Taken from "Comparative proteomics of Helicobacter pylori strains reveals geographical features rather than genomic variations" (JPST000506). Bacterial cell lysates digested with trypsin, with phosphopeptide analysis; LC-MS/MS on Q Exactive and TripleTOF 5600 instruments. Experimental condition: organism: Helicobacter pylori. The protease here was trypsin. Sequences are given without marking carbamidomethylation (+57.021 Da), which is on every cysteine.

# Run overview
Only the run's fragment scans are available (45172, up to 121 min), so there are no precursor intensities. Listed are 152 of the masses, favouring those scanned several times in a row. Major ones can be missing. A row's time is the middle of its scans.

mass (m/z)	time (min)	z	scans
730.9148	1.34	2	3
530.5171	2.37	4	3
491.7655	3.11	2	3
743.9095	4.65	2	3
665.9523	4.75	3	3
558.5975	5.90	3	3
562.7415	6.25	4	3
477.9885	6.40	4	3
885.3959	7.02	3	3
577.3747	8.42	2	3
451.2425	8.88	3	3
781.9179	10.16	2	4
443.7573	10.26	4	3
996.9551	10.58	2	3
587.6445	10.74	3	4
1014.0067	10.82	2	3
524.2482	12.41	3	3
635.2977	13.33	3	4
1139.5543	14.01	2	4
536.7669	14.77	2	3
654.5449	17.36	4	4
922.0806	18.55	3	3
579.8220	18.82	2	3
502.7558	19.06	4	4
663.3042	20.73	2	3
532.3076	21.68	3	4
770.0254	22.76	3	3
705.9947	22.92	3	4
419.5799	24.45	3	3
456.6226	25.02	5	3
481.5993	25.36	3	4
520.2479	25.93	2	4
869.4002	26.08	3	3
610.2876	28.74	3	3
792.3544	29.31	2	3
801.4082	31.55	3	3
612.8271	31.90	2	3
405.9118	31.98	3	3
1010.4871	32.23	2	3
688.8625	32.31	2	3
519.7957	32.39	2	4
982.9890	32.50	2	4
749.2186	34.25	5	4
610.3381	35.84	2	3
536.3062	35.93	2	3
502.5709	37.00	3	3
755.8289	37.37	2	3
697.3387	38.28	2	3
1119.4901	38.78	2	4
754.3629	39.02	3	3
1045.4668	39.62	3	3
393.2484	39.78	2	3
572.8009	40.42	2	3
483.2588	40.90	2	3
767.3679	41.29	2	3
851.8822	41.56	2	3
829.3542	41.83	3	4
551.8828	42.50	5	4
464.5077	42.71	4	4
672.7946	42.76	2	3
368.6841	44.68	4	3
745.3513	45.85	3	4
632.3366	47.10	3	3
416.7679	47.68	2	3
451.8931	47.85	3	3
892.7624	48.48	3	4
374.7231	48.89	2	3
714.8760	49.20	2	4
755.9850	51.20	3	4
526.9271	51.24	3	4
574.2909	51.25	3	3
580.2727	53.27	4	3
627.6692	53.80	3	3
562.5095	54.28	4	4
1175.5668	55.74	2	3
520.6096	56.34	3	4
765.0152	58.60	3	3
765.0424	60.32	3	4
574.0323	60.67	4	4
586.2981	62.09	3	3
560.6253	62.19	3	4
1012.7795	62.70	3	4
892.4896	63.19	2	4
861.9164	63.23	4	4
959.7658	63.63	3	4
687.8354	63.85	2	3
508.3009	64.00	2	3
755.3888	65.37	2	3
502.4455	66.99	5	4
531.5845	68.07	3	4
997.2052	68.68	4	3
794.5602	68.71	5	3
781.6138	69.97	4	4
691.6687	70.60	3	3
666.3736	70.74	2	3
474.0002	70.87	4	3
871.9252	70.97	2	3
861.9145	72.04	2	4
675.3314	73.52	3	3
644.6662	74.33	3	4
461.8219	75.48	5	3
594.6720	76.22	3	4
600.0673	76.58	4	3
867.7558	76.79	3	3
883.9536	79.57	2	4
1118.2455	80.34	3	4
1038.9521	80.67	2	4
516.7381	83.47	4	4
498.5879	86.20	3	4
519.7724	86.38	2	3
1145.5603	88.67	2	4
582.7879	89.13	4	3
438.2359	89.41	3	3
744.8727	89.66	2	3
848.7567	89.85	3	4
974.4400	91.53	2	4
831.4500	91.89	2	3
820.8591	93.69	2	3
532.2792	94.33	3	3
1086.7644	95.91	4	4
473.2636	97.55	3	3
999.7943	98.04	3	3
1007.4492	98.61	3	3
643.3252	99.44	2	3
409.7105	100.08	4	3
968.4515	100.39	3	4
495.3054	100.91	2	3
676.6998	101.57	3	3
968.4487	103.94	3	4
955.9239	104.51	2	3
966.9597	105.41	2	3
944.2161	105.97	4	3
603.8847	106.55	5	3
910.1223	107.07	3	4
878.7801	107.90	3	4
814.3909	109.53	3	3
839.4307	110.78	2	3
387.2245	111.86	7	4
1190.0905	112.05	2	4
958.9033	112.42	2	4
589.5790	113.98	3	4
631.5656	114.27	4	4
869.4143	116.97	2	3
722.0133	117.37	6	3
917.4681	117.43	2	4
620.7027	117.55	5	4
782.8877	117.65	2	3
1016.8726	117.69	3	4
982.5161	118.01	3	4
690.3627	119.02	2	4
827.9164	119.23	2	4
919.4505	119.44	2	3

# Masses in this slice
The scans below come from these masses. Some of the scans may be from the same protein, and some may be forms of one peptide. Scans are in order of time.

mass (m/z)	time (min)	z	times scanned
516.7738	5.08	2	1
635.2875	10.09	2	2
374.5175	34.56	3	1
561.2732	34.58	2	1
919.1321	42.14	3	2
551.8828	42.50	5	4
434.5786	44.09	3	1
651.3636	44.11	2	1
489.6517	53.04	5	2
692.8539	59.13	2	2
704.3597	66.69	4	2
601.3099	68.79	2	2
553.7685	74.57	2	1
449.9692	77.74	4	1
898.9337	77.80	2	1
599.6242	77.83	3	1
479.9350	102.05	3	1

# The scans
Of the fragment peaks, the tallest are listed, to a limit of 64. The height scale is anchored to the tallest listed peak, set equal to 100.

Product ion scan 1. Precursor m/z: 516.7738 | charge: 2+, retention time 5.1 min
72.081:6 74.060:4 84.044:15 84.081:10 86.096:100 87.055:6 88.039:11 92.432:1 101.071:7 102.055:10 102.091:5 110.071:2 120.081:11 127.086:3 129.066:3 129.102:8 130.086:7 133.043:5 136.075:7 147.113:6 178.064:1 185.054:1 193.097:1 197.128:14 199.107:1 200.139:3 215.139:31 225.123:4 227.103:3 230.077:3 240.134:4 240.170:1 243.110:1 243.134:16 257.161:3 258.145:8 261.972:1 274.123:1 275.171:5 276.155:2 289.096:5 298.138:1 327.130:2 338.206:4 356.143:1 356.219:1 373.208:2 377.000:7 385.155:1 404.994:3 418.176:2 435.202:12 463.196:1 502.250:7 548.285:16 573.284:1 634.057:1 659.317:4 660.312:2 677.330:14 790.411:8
Likeliest peptide: ELLELCQK
Estimated confidence: very high, 99%
Annotated peaks:
  147.113 y1 +K
  275.171 y2 +Q
  435.202 y3 +C
  548.285 y4 +L
  677.330 y5 +E
  790.411 y6 +L
  243.134 b2 +EL
  356.219 b3 +L
  129.102 y1-H2O
  130.086 y1-NH3
  257.161 y2-H2O
  258.145 y2-NH3
  418.176 y3-NH3
  659.317 y5-H2O
  225.123 b2-H2O
  338.206 b3-H2O
  102.055 a1
  215.139 a2
  274.123 int LC
  289.096 int CQ
  84.044 E-H2O immonium
  84.081 K-NH3 immonium
  86.096 L/I immonium
  101.071 Q immonium
  133.043 C(cam) immonium

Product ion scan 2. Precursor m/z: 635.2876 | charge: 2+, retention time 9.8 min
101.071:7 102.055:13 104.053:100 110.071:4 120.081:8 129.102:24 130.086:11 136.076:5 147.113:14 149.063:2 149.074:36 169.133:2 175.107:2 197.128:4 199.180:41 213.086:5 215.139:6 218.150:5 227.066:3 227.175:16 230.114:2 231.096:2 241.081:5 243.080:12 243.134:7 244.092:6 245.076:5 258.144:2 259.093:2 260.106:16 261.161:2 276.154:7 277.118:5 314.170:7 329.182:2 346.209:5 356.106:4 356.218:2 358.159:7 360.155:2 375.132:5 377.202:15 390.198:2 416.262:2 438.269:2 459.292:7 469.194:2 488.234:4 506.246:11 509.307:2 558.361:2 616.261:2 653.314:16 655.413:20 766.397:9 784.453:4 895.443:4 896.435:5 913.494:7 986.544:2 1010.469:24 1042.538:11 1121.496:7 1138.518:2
Likeliest peptide: MQDELFETEK
Estimated confidence: very high, 99%
Annotated peaks:
  147.113 y1 +K
  276.154 y2 +E
  377.202 y3 +T
  506.246 y4 +E
  653.314 y5 +F
  766.397 y6 +L
  895.443 y7 +E
  1010.469 y8 +D
  1138.518 y9 +Q
  260.106 b2 +MQ
  375.132 b3 +D
  129.102 y1-H2O
  130.086 y1-NH3
  258.144 y2-H2O
  488.234 y4-H2O
  1121.496 y9-NH3
  243.080 b2-NH3
  213.086 int ET-H2O
  215.139 int EL-CO
  227.066 int DE-H2O
  231.096 int ET
  243.134 int EL
  244.092 int QD
  245.076 int DE
  261.161 int LF
  277.118 int FE
  358.159 int DEL
  101.071 Q immonium
  102.055 E immonium
  104.053 M immonium
  120.081 F immonium

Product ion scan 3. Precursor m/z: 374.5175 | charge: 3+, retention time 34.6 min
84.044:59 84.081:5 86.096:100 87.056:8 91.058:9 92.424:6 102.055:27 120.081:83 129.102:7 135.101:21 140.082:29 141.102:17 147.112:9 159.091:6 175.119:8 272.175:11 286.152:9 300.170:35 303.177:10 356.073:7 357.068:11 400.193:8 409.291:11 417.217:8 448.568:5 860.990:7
Likeliest peptide: IWFEENQR
Estimated confidence: high, 95%
Annotated peaks:
  175.119 y1 +R
  303.177 y2 +Q
  417.217 y3 +N
  300.170 b2 +IW
  286.152 y2-NH3
  400.193 y3-NH3
  272.175 a2
  84.044 E-H2O immonium
  86.096 L/I immonium
  87.056 N immonium
  102.055 E immonium
  120.081 F immonium
  159.091 W immonium

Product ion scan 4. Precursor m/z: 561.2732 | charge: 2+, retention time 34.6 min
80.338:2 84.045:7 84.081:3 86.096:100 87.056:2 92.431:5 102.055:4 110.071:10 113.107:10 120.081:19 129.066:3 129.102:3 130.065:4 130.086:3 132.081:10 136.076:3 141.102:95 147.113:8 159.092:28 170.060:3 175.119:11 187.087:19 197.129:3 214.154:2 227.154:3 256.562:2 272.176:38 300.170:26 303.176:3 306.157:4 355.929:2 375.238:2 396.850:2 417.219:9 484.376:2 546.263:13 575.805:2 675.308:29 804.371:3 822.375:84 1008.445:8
Same neutral mass as scan 3, at another charge and at about the same time. The peaks in common include that scan's b2, y1, y2 and y3.
Likeliest peptide: IWFEENQR
Estimated confidence: very high, 99%
Annotated peaks:
  175.119 y1 +R
  303.176 y2 +Q
  417.219 y3 +N
  546.263 y4 +E
  675.308 y5 +E
  822.375 y6 +F
  1008.445 y7 +W
  300.170 b2 +IW
  804.371 y6-H2O
  272.176 a2
  84.045 E-H2O immonium
  86.096 L/I immonium
  87.056 N immonium
  102.055 E immonium
  120.081 F immonium
  159.092 W immonium

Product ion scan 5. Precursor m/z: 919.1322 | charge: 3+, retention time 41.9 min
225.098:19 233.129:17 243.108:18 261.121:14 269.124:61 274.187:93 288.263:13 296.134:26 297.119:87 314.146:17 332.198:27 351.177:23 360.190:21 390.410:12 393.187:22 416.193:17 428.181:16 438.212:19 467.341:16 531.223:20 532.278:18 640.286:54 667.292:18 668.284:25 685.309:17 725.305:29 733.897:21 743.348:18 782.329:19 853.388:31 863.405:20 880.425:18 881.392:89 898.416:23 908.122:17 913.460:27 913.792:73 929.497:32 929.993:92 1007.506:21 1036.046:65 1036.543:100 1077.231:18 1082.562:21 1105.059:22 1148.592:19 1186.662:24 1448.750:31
Likeliest peptide: QGGAFSHGGVPSAHPYVLLNYTGNRR
Estimated confidence: low, 60%
Not ruled out: another sequence or form (low, 40%)
Annotated peaks:
  880.425 y7
  929.497 y16++
  1036.046 y19++ +GGV
  243.108 b3 +QGG
  314.146 b4 +A
  685.309 b7 +FSH
  898.416 b10 +GGV
  863.405 y7-NH3
  1448.750 y12-NH3
  225.098 b3-H2O
  296.134 b4-H2O
  297.119 b4-NH3
  531.223 b6-NH3
  667.292 b7-H2O
  668.284 b7-NH3
  725.305 b8-NH3
  782.329 b9-NH3
  881.392 b10-NH3
  913.460 precursor-NH3+++
  351.177 int HGGV
  360.190 int PYV
  393.187 int PSAH
  913.792 precursor-NH3+++ isotope
  1036.543 y19++ isotope

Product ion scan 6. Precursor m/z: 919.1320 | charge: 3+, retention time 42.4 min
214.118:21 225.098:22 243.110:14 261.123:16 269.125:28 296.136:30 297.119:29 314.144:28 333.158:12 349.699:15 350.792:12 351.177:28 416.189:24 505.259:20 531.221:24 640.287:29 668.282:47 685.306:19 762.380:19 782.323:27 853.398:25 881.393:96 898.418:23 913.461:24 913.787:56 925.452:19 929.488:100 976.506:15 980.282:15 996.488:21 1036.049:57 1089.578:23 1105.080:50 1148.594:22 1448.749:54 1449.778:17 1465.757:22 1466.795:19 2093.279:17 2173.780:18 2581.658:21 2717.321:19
Likeliest peptide: QGGAFSHGGVPSAHPYVLLNYTGNRR
Estimated confidence: low, 60%
Not ruled out: another sequence or form (low, 40%)
Annotated peaks:
  929.488 y16++
  1036.049 y19++ +GGV
  243.110 b3 +QGG
  314.144 b4 +A
  685.306 b7 +FSH
  898.418 b10 +GGV
  976.506 y8-NH3
  1089.578 y9-NH3
  1448.749 y12-NH3
  225.098 b3-H2O
  296.136 b4-H2O
  297.119 b4-NH3
  531.221 b6-NH3
  668.282 b7-NH3
  782.323 b9-NH3
  881.393 b10-NH3
  913.461 precursor-NH3+++
  214.118 int GGV
  261.123 int PY
  333.158 int GGAF
  351.177 int HGGV
  913.787 precursor-NH3+++ isotope

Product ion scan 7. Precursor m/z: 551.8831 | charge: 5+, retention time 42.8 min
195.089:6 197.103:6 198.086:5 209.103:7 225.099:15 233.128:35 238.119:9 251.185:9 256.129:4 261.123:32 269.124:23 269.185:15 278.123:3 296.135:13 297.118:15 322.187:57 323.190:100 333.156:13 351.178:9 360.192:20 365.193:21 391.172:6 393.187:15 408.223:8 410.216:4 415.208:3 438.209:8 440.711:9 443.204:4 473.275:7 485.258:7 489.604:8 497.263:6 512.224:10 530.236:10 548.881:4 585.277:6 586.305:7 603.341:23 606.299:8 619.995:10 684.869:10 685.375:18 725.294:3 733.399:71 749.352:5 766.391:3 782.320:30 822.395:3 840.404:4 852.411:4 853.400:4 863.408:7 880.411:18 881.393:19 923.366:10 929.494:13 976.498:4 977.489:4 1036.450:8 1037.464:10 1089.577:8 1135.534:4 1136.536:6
Likeliest peptide: QGGAFSHGGVPSAHPYVLLNYTGNRR
Estimated confidence: low, 60%
Not ruled out: another sequence or form (low, 40%)
Annotated peaks:
  603.341 y5
  766.391 y6 +Y
  497.263 y8++ +LN
  684.869 y11++ +YVL
  733.399 y12++ +P
  929.494 y16++
  619.995 y16+++
  485.258 y4-NH3
  586.305 y5-NH3
  863.408 y7-NH3
  976.498 y8-NH3
  1089.577 y9-NH3
  225.099 b3-H2O
  296.135 b4-H2O
  297.118 b4-NH3
  443.204 b5-H2O
  530.236 b6-H2O
  725.294 b8-NH3
  782.320 b9-NH3
  391.172 b9-H2O++
  880.411 b10-H2O
  881.393 b10-NH3
  440.711 b10-H2O++
  1135.534 b13-H2O
  238.119 int PSA-H2O
  256.129 int PSA
  333.156 int GGAF
  351.178 int HGGV
  360.192 int PYV
  393.187 int PSAH
  473.275 int PYVL

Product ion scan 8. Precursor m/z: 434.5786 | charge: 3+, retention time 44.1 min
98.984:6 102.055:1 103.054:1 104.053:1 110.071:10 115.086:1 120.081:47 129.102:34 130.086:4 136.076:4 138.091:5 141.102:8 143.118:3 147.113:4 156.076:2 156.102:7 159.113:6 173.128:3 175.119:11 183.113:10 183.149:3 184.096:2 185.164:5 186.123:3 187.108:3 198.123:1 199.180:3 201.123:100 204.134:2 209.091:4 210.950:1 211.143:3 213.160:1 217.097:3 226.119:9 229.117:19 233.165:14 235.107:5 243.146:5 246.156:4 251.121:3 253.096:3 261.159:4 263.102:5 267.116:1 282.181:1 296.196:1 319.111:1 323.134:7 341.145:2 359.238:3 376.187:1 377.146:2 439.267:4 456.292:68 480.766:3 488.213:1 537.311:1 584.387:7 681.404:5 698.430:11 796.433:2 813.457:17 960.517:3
Likeliest peptide: DLIFDNKPLAR
Estimated confidence: very high, 99%
Annotated peaks:
  175.119 y1 +R
  246.156 y2 +A
  359.238 y3 +L
  456.292 y4 +P
  584.387 y5 +K
  698.430 y6 +N
  813.457 y7 +D
  960.517 y8 +F
  480.766 y8++
  537.311 y9++ +I
  229.117 b2 +DL
  439.267 y4-NH3
  681.404 y6-NH3
  796.433 y7-NH3
  201.123 a2
  183.149 int PL-CO
  211.143 int PL
  233.165 int IF-CO
  235.107 int FD-CO
  243.146 int NK
  261.159 int IF
  263.102 int FD
  282.181 int PLA
  376.187 int IFD
  377.146 int FDN
  120.081 F immonium

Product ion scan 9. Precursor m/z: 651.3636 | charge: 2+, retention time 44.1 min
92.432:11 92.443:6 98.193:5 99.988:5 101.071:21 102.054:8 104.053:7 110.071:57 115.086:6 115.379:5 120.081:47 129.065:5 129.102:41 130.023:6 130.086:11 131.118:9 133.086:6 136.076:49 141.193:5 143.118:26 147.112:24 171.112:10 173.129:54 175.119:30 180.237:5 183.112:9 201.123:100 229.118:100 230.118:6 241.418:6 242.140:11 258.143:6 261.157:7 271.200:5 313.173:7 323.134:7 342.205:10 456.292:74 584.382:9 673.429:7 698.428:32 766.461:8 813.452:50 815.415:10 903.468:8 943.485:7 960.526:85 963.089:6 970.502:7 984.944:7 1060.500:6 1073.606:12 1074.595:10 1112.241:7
The same neutral mass as scan 8, in a different charge state and at about the same time. The peaks in common include that scan's b2, y1, y4, y5, y6, y7 and y8.
Likeliest peptide: DLIFDNKPLAR
Estimated confidence: very high, 99%
Annotated peaks:
  175.119 y1 +R
  456.292 y4 +PLA
  584.382 y5 +K
  698.428 y6 +N
  813.452 y7 +D
  960.526 y8 +F
  1073.606 y9 +I
  229.118 b2 +DL
  342.205 b3 +I
  943.485 b8
  201.123 a2
  261.157 int IF
  120.081 F immonium

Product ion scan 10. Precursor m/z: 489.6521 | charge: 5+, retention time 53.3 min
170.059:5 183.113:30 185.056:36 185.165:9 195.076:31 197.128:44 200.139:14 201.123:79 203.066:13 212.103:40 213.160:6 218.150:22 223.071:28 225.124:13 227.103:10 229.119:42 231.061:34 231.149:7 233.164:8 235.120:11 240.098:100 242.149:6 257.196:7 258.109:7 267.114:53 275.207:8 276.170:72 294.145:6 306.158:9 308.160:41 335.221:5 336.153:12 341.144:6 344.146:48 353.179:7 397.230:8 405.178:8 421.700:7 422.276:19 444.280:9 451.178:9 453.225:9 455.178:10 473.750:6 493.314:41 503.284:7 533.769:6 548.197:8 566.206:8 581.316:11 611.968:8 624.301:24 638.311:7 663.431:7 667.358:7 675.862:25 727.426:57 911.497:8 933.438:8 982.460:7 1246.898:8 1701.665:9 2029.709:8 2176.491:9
Likeliest peptide: unidentified

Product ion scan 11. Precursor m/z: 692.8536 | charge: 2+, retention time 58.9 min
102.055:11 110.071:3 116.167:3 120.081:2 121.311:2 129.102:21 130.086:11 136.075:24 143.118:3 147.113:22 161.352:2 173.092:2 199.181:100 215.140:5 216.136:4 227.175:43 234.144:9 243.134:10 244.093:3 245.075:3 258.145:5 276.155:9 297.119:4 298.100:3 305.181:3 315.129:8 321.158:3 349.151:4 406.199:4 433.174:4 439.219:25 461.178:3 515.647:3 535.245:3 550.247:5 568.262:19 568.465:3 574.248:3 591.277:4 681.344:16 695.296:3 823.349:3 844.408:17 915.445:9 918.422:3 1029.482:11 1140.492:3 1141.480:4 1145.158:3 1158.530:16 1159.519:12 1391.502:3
Likeliest peptide: LLENAYLEYEK
Estimated confidence: very high, 99%
Annotated peaks:
  147.113 y1 +K
  276.155 y2 +E
  439.219 y3 +Y
  568.262 y4 +E
  681.344 y5 +L
  844.408 y6 +Y
  915.445 y7 +A
  1029.482 y8 +N
  1158.530 y9 +E
  227.175 b2 +LL
  129.102 y1-H2O
  130.086 y1-NH3
  258.145 y2-H2O
  550.247 y4-H2O
  199.181 a2
  215.140 int LE-CO
  243.134 int LE
  244.093 int EN
  297.119 int ENA-H2O
  315.129 int ENA
  349.151 int NAY
  406.199 int YLE
  102.055 E immonium
  136.075 Y immonium

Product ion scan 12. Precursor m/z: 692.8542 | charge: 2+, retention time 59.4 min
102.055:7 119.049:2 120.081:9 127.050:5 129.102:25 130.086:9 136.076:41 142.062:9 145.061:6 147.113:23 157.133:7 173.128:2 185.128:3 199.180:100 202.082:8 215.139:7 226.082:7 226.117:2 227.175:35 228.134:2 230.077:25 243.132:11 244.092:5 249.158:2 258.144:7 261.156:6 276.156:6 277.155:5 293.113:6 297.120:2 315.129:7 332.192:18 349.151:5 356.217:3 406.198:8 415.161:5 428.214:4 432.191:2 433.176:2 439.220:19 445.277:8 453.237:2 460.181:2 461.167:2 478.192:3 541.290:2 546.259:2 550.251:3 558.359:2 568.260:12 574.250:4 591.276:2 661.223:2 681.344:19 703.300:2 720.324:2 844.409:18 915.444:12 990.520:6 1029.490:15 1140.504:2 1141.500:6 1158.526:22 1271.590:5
Same precursor as scan 11. Recurring here: that scan's y2, y3, y4, y5, y6, y7, y8 and y9.
Likeliest peptide: LLENAYLEYEK
Estimated confidence: very high, 99%
Annotated peaks:
  147.113 y1 +K
  276.156 y2 +E
  439.220 y3 +Y
  568.260 y4 +E
  681.344 y5 +L
  844.409 y6 +Y
  915.444 y7 +A
  1029.490 y8 +N
  1158.526 y9 +E
  227.175 b2 +LL
  356.217 b3 +E
  129.102 y1-H2O
  130.086 y1-NH3
  258.144 y2-H2O
  550.251 y4-H2O
  1141.500 y9-NH3
  453.237 b4-NH3
  199.180 a2
  215.139 int LE-CO
  226.082 int EN-H2O
  243.132 int LE
  244.092 int EN
  249.158 int YL-CO
  277.155 int YL
  293.113 int EY
  297.120 int ENA-H2O
  315.129 int ENA
  349.151 int NAY
  406.198 int YLE
  428.214 int LENA
  478.192 int ENAY
  102.055 E immonium
  136.076 Y immonium

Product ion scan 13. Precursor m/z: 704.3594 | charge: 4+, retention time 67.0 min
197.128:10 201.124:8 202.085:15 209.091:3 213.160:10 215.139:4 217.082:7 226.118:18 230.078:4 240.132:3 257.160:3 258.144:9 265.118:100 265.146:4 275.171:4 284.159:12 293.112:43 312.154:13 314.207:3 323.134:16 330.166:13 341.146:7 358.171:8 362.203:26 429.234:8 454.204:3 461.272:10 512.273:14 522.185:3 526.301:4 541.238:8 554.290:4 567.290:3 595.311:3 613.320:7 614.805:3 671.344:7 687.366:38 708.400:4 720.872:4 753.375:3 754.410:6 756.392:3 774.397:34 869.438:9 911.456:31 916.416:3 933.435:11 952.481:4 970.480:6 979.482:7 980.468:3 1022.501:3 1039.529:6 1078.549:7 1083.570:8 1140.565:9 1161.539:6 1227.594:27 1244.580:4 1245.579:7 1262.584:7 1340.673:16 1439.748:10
Likeliest peptide: no confident match

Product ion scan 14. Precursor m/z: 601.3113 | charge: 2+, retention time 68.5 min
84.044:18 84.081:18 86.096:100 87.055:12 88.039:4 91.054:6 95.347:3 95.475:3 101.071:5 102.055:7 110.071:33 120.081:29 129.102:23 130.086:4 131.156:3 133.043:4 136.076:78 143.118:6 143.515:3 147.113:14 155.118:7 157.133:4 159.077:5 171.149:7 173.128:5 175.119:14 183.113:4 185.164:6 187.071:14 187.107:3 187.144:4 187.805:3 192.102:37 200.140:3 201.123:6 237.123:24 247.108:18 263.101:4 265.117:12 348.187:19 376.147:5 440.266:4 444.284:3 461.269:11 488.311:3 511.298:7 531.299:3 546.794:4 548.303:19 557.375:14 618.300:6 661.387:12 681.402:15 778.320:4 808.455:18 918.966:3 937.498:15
Likeliest peptide: YTEFLSLGGSK
Estimated confidence: very high, 99%
Annotated peaks:
  147.113 y1 +K
  348.187 y4 +GGS
  461.269 y5 +L
  548.303 y6 +S
  661.387 y7 +L
  808.455 y8 +F
  937.498 y9 +E
  265.117 b2 +YT
  129.102 y1-H2O
  130.086 y1-NH3
  247.108 b2-H2O
  376.147 b3-H2O
  237.123 a2
  173.128 int LS-CO
  183.113 int LS-H2O
  201.123 int LS
  84.044 E-H2O immonium
  84.081 K-NH3 immonium
  86.096 L/I immonium
  102.055 E immonium
  120.081 F immonium
  136.076 Y immonium

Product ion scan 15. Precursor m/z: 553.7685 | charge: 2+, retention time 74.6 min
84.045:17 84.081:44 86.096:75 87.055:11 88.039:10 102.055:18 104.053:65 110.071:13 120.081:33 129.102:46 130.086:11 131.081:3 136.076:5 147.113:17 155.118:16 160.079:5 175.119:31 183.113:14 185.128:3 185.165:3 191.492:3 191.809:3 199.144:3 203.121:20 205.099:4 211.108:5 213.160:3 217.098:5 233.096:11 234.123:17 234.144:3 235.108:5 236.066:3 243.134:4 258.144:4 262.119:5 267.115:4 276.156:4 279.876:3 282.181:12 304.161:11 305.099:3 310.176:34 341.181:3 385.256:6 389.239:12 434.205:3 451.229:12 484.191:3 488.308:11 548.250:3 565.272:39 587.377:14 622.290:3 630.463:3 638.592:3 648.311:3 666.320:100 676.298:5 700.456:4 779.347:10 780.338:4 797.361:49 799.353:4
Likeliest peptide: [Gln->pyro-Glu]-QVVMTNFER
Estimated confidence: very high, 99%
Annotated peaks:
  175.119 y1 +R
  304.161 y2 +E
  451.229 y3 +F
  565.272 y4 +N
  666.320 y5 +T
  797.361 y6 +M
  211.108 b2 +[Gln->pyro-Glu]-QV
  310.176 b3 +V
  434.205 y3-NH3
  548.250 y4-NH3
  648.311 y5-H2O
  779.347 y6-H2O
  780.338 y6-NH3
  84.045 a1
  183.113 a2
  282.181 a3
  199.144 int VV
  205.099 int MT-CO
  233.096 int MT
  87.055 N immonium
  102.055 E immonium
  104.053 M immonium
  120.081 F immonium
Likely interfering peptide: NFKPSVGTELVVLEK, 3+, precursor 553.98. Ions: y1 147.113, b2 262.119, y2 276.156, y3 389.239, y4 488.308, y5 587.377, y6 700.456

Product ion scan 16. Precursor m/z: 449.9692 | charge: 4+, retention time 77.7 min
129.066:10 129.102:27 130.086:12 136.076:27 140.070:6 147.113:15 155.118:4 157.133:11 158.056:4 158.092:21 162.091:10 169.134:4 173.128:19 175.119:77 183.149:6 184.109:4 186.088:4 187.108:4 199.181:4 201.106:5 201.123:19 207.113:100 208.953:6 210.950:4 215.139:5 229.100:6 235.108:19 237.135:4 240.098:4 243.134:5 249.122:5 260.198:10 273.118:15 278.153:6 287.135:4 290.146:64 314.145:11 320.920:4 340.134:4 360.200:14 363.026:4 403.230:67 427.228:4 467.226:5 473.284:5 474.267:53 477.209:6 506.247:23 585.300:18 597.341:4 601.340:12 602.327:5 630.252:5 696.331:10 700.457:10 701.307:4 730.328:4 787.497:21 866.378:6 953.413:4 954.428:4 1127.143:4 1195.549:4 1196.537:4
Likeliest peptide: SFEEHVHSLEQAIDR
Estimated confidence: very high, 99%
Annotated peaks:
  175.119 y1 +R
  290.146 y2 +D
  403.230 y3 +I
  474.267 y4 +A
  602.327 y5 +Q
  235.108 b2 +SF
  630.252 b5 +EEH
  866.378 b7 +VH
  953.413 b8 +S
  477.209 b8++
  1195.549 b10 +LE
  158.092 y1-NH3
  273.118 y2-NH3
  585.300 y5-NH3
  207.113 a2
  173.128 int SL-CO
  201.123 int SL
  215.139 int LE-CO
  237.135 int HV
  243.134 int LE
  467.226 int HSLE

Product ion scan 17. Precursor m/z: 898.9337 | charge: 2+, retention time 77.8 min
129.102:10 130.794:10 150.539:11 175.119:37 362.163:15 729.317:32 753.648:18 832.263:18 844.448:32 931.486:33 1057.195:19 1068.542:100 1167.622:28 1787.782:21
Likeliest peptide: SFEEHVHSLEQAIDR
Estimated confidence: high, 90%
Annotated peaks:
  175.119 y1 +R
  844.448 y7
  931.486 y8 +S
  1068.542 y9 +H
  1167.622 y10 +V
  729.317 b6

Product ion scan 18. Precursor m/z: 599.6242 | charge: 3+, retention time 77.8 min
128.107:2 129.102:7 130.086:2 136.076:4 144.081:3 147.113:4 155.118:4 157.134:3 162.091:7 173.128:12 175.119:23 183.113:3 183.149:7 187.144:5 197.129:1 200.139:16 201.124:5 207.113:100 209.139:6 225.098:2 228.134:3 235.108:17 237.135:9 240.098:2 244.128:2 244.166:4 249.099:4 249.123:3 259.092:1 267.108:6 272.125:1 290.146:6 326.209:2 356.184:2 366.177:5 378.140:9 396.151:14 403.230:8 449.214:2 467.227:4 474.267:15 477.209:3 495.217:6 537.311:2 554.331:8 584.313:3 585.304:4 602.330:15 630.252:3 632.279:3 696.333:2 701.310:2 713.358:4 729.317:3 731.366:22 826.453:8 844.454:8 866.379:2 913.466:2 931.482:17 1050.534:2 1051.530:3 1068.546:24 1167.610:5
Same neutral mass as scan 17, at another charge and at about the same time. Shared peaks include scan 17's b6, y1, y7, y8, y9 and y10.
Likeliest peptide: SFEEHVHSLEQAIDR
Estimated confidence: very high, 99%
Annotated peaks:
  175.119 y1 +R
  290.146 y2 +D
  403.230 y3 +I
  474.267 y4 +A
  602.330 y5 +Q
  731.366 y6 +E
  844.454 y7 +L
  931.482 y8 +S
  1068.546 y9 +H
  1167.610 y10 +V
  584.313 y10++
  235.108 b2 +SF
  630.252 b5 +EEH
  729.317 b6 +V
  866.379 b7 +H
  477.209 b8++ +S
  585.304 y5-NH3
  713.358 y6-H2O
  913.466 y8-H2O
  1050.534 y9-H2O
  207.113 a2
  173.128 int SL-CO
  183.113 int SL-H2O
  201.124 int SL
  209.139 int HV-CO
  225.098 int HS
  237.135 int HV
  249.099 int EH-H2O
  259.092 int EE
  267.108 int EH
  366.177 int EHV
  378.140 int EEH-H2O
  396.151 int EEH
  467.227 int HSLE
  495.217 int EEHV

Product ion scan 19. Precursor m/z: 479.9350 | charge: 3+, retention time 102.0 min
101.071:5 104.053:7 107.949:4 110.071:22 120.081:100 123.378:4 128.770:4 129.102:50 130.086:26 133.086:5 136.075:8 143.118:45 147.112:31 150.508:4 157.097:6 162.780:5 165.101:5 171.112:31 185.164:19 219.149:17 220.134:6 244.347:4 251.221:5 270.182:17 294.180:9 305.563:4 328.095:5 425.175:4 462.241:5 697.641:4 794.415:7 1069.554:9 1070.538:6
Likeliest peptide: VGIVFQSHYLFK
Estimated confidence: very high, 99%
Annotated peaks:
  147.112 y1 +K
  294.180 y2 +F
  794.415 y6
  1069.554 y8 +FQ
  157.097 b2 +VG
  270.182 b3 +I
  130.086 y1-NH3
  129.102 a2
  143.118 int GI-CO
  171.112 int GI
  101.071 Q immonium
  110.071 H immonium
  120.081 F immonium
  136.075 Y immonium

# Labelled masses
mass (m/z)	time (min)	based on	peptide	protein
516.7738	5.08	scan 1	ELLELCQK	sdaA
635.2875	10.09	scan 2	MQDELFETEK	xseB
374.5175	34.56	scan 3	IWFEENQR	M3 family oligoendopeptidase (A0A7K1NZH6)
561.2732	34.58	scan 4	IWFEENQR	M3 family oligoendopeptidase (A0A7K1NZH6)
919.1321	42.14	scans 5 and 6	QGGAFSHGGVPSAHPYVLLNYTGNRR (uncertain)	M3 family oligoendopeptidase (A0A7K1NZH6), if the peptide is right
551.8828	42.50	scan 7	QGGAFSHGGVPSAHPYVLLNYTGNRR (uncertain)	M3 family oligoendopeptidase (A0A7K1NZH6), if the peptide is right
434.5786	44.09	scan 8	DLIFDNKPLAR	sdaA
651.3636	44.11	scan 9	DLIFDNKPLAR	sdaA
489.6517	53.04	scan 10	unassigned	-
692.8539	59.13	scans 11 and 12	LLENAYLEYEK	xseB
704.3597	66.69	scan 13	unassigned	-
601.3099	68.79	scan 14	YTEFLSLGGSK	M3 family oligoendopeptidase (A0A7K1NZH6)
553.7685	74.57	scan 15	[Gln->pyro-Glu]-QVVMTNFER	M3 family oligoendopeptidase (A0A7K1NZH6)
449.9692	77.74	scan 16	SFEEHVHSLEQAIDR	xseB
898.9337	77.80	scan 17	SFEEHVHSLEQAIDR	xseB
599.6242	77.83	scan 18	SFEEHVHSLEQAIDR	xseB
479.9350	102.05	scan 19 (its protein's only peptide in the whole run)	VGIVFQSHYLFK	ABC transporter ATP-binding protein (A0A2A6T4K2) (rests on one peptide)

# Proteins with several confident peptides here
- Scans 1, 8 and 9: 2 peptides of L-serine dehydratase (sdaA, Q9ZMU7). These scans cover residues 111-121 and 178-185 of its 455 residues.
- Scans 2, 11, 12, 16, 17 and 18: 3 peptides of Exodeoxyribonuclease 7 small subunit (xseB, A0A438PR25). These scans cover residues 1-10, 29-43 and 71-81 of its 89 residues.
- Scans 3, 4, 14 and 15: 3 peptides of M3 family oligoendopeptidase (F7218_01730, A0A7K1NZH6). These scans cover residues 436-444, 461-468 and 526-536 of its 578 residues. Scans 5, 6 and 7 may belong here too.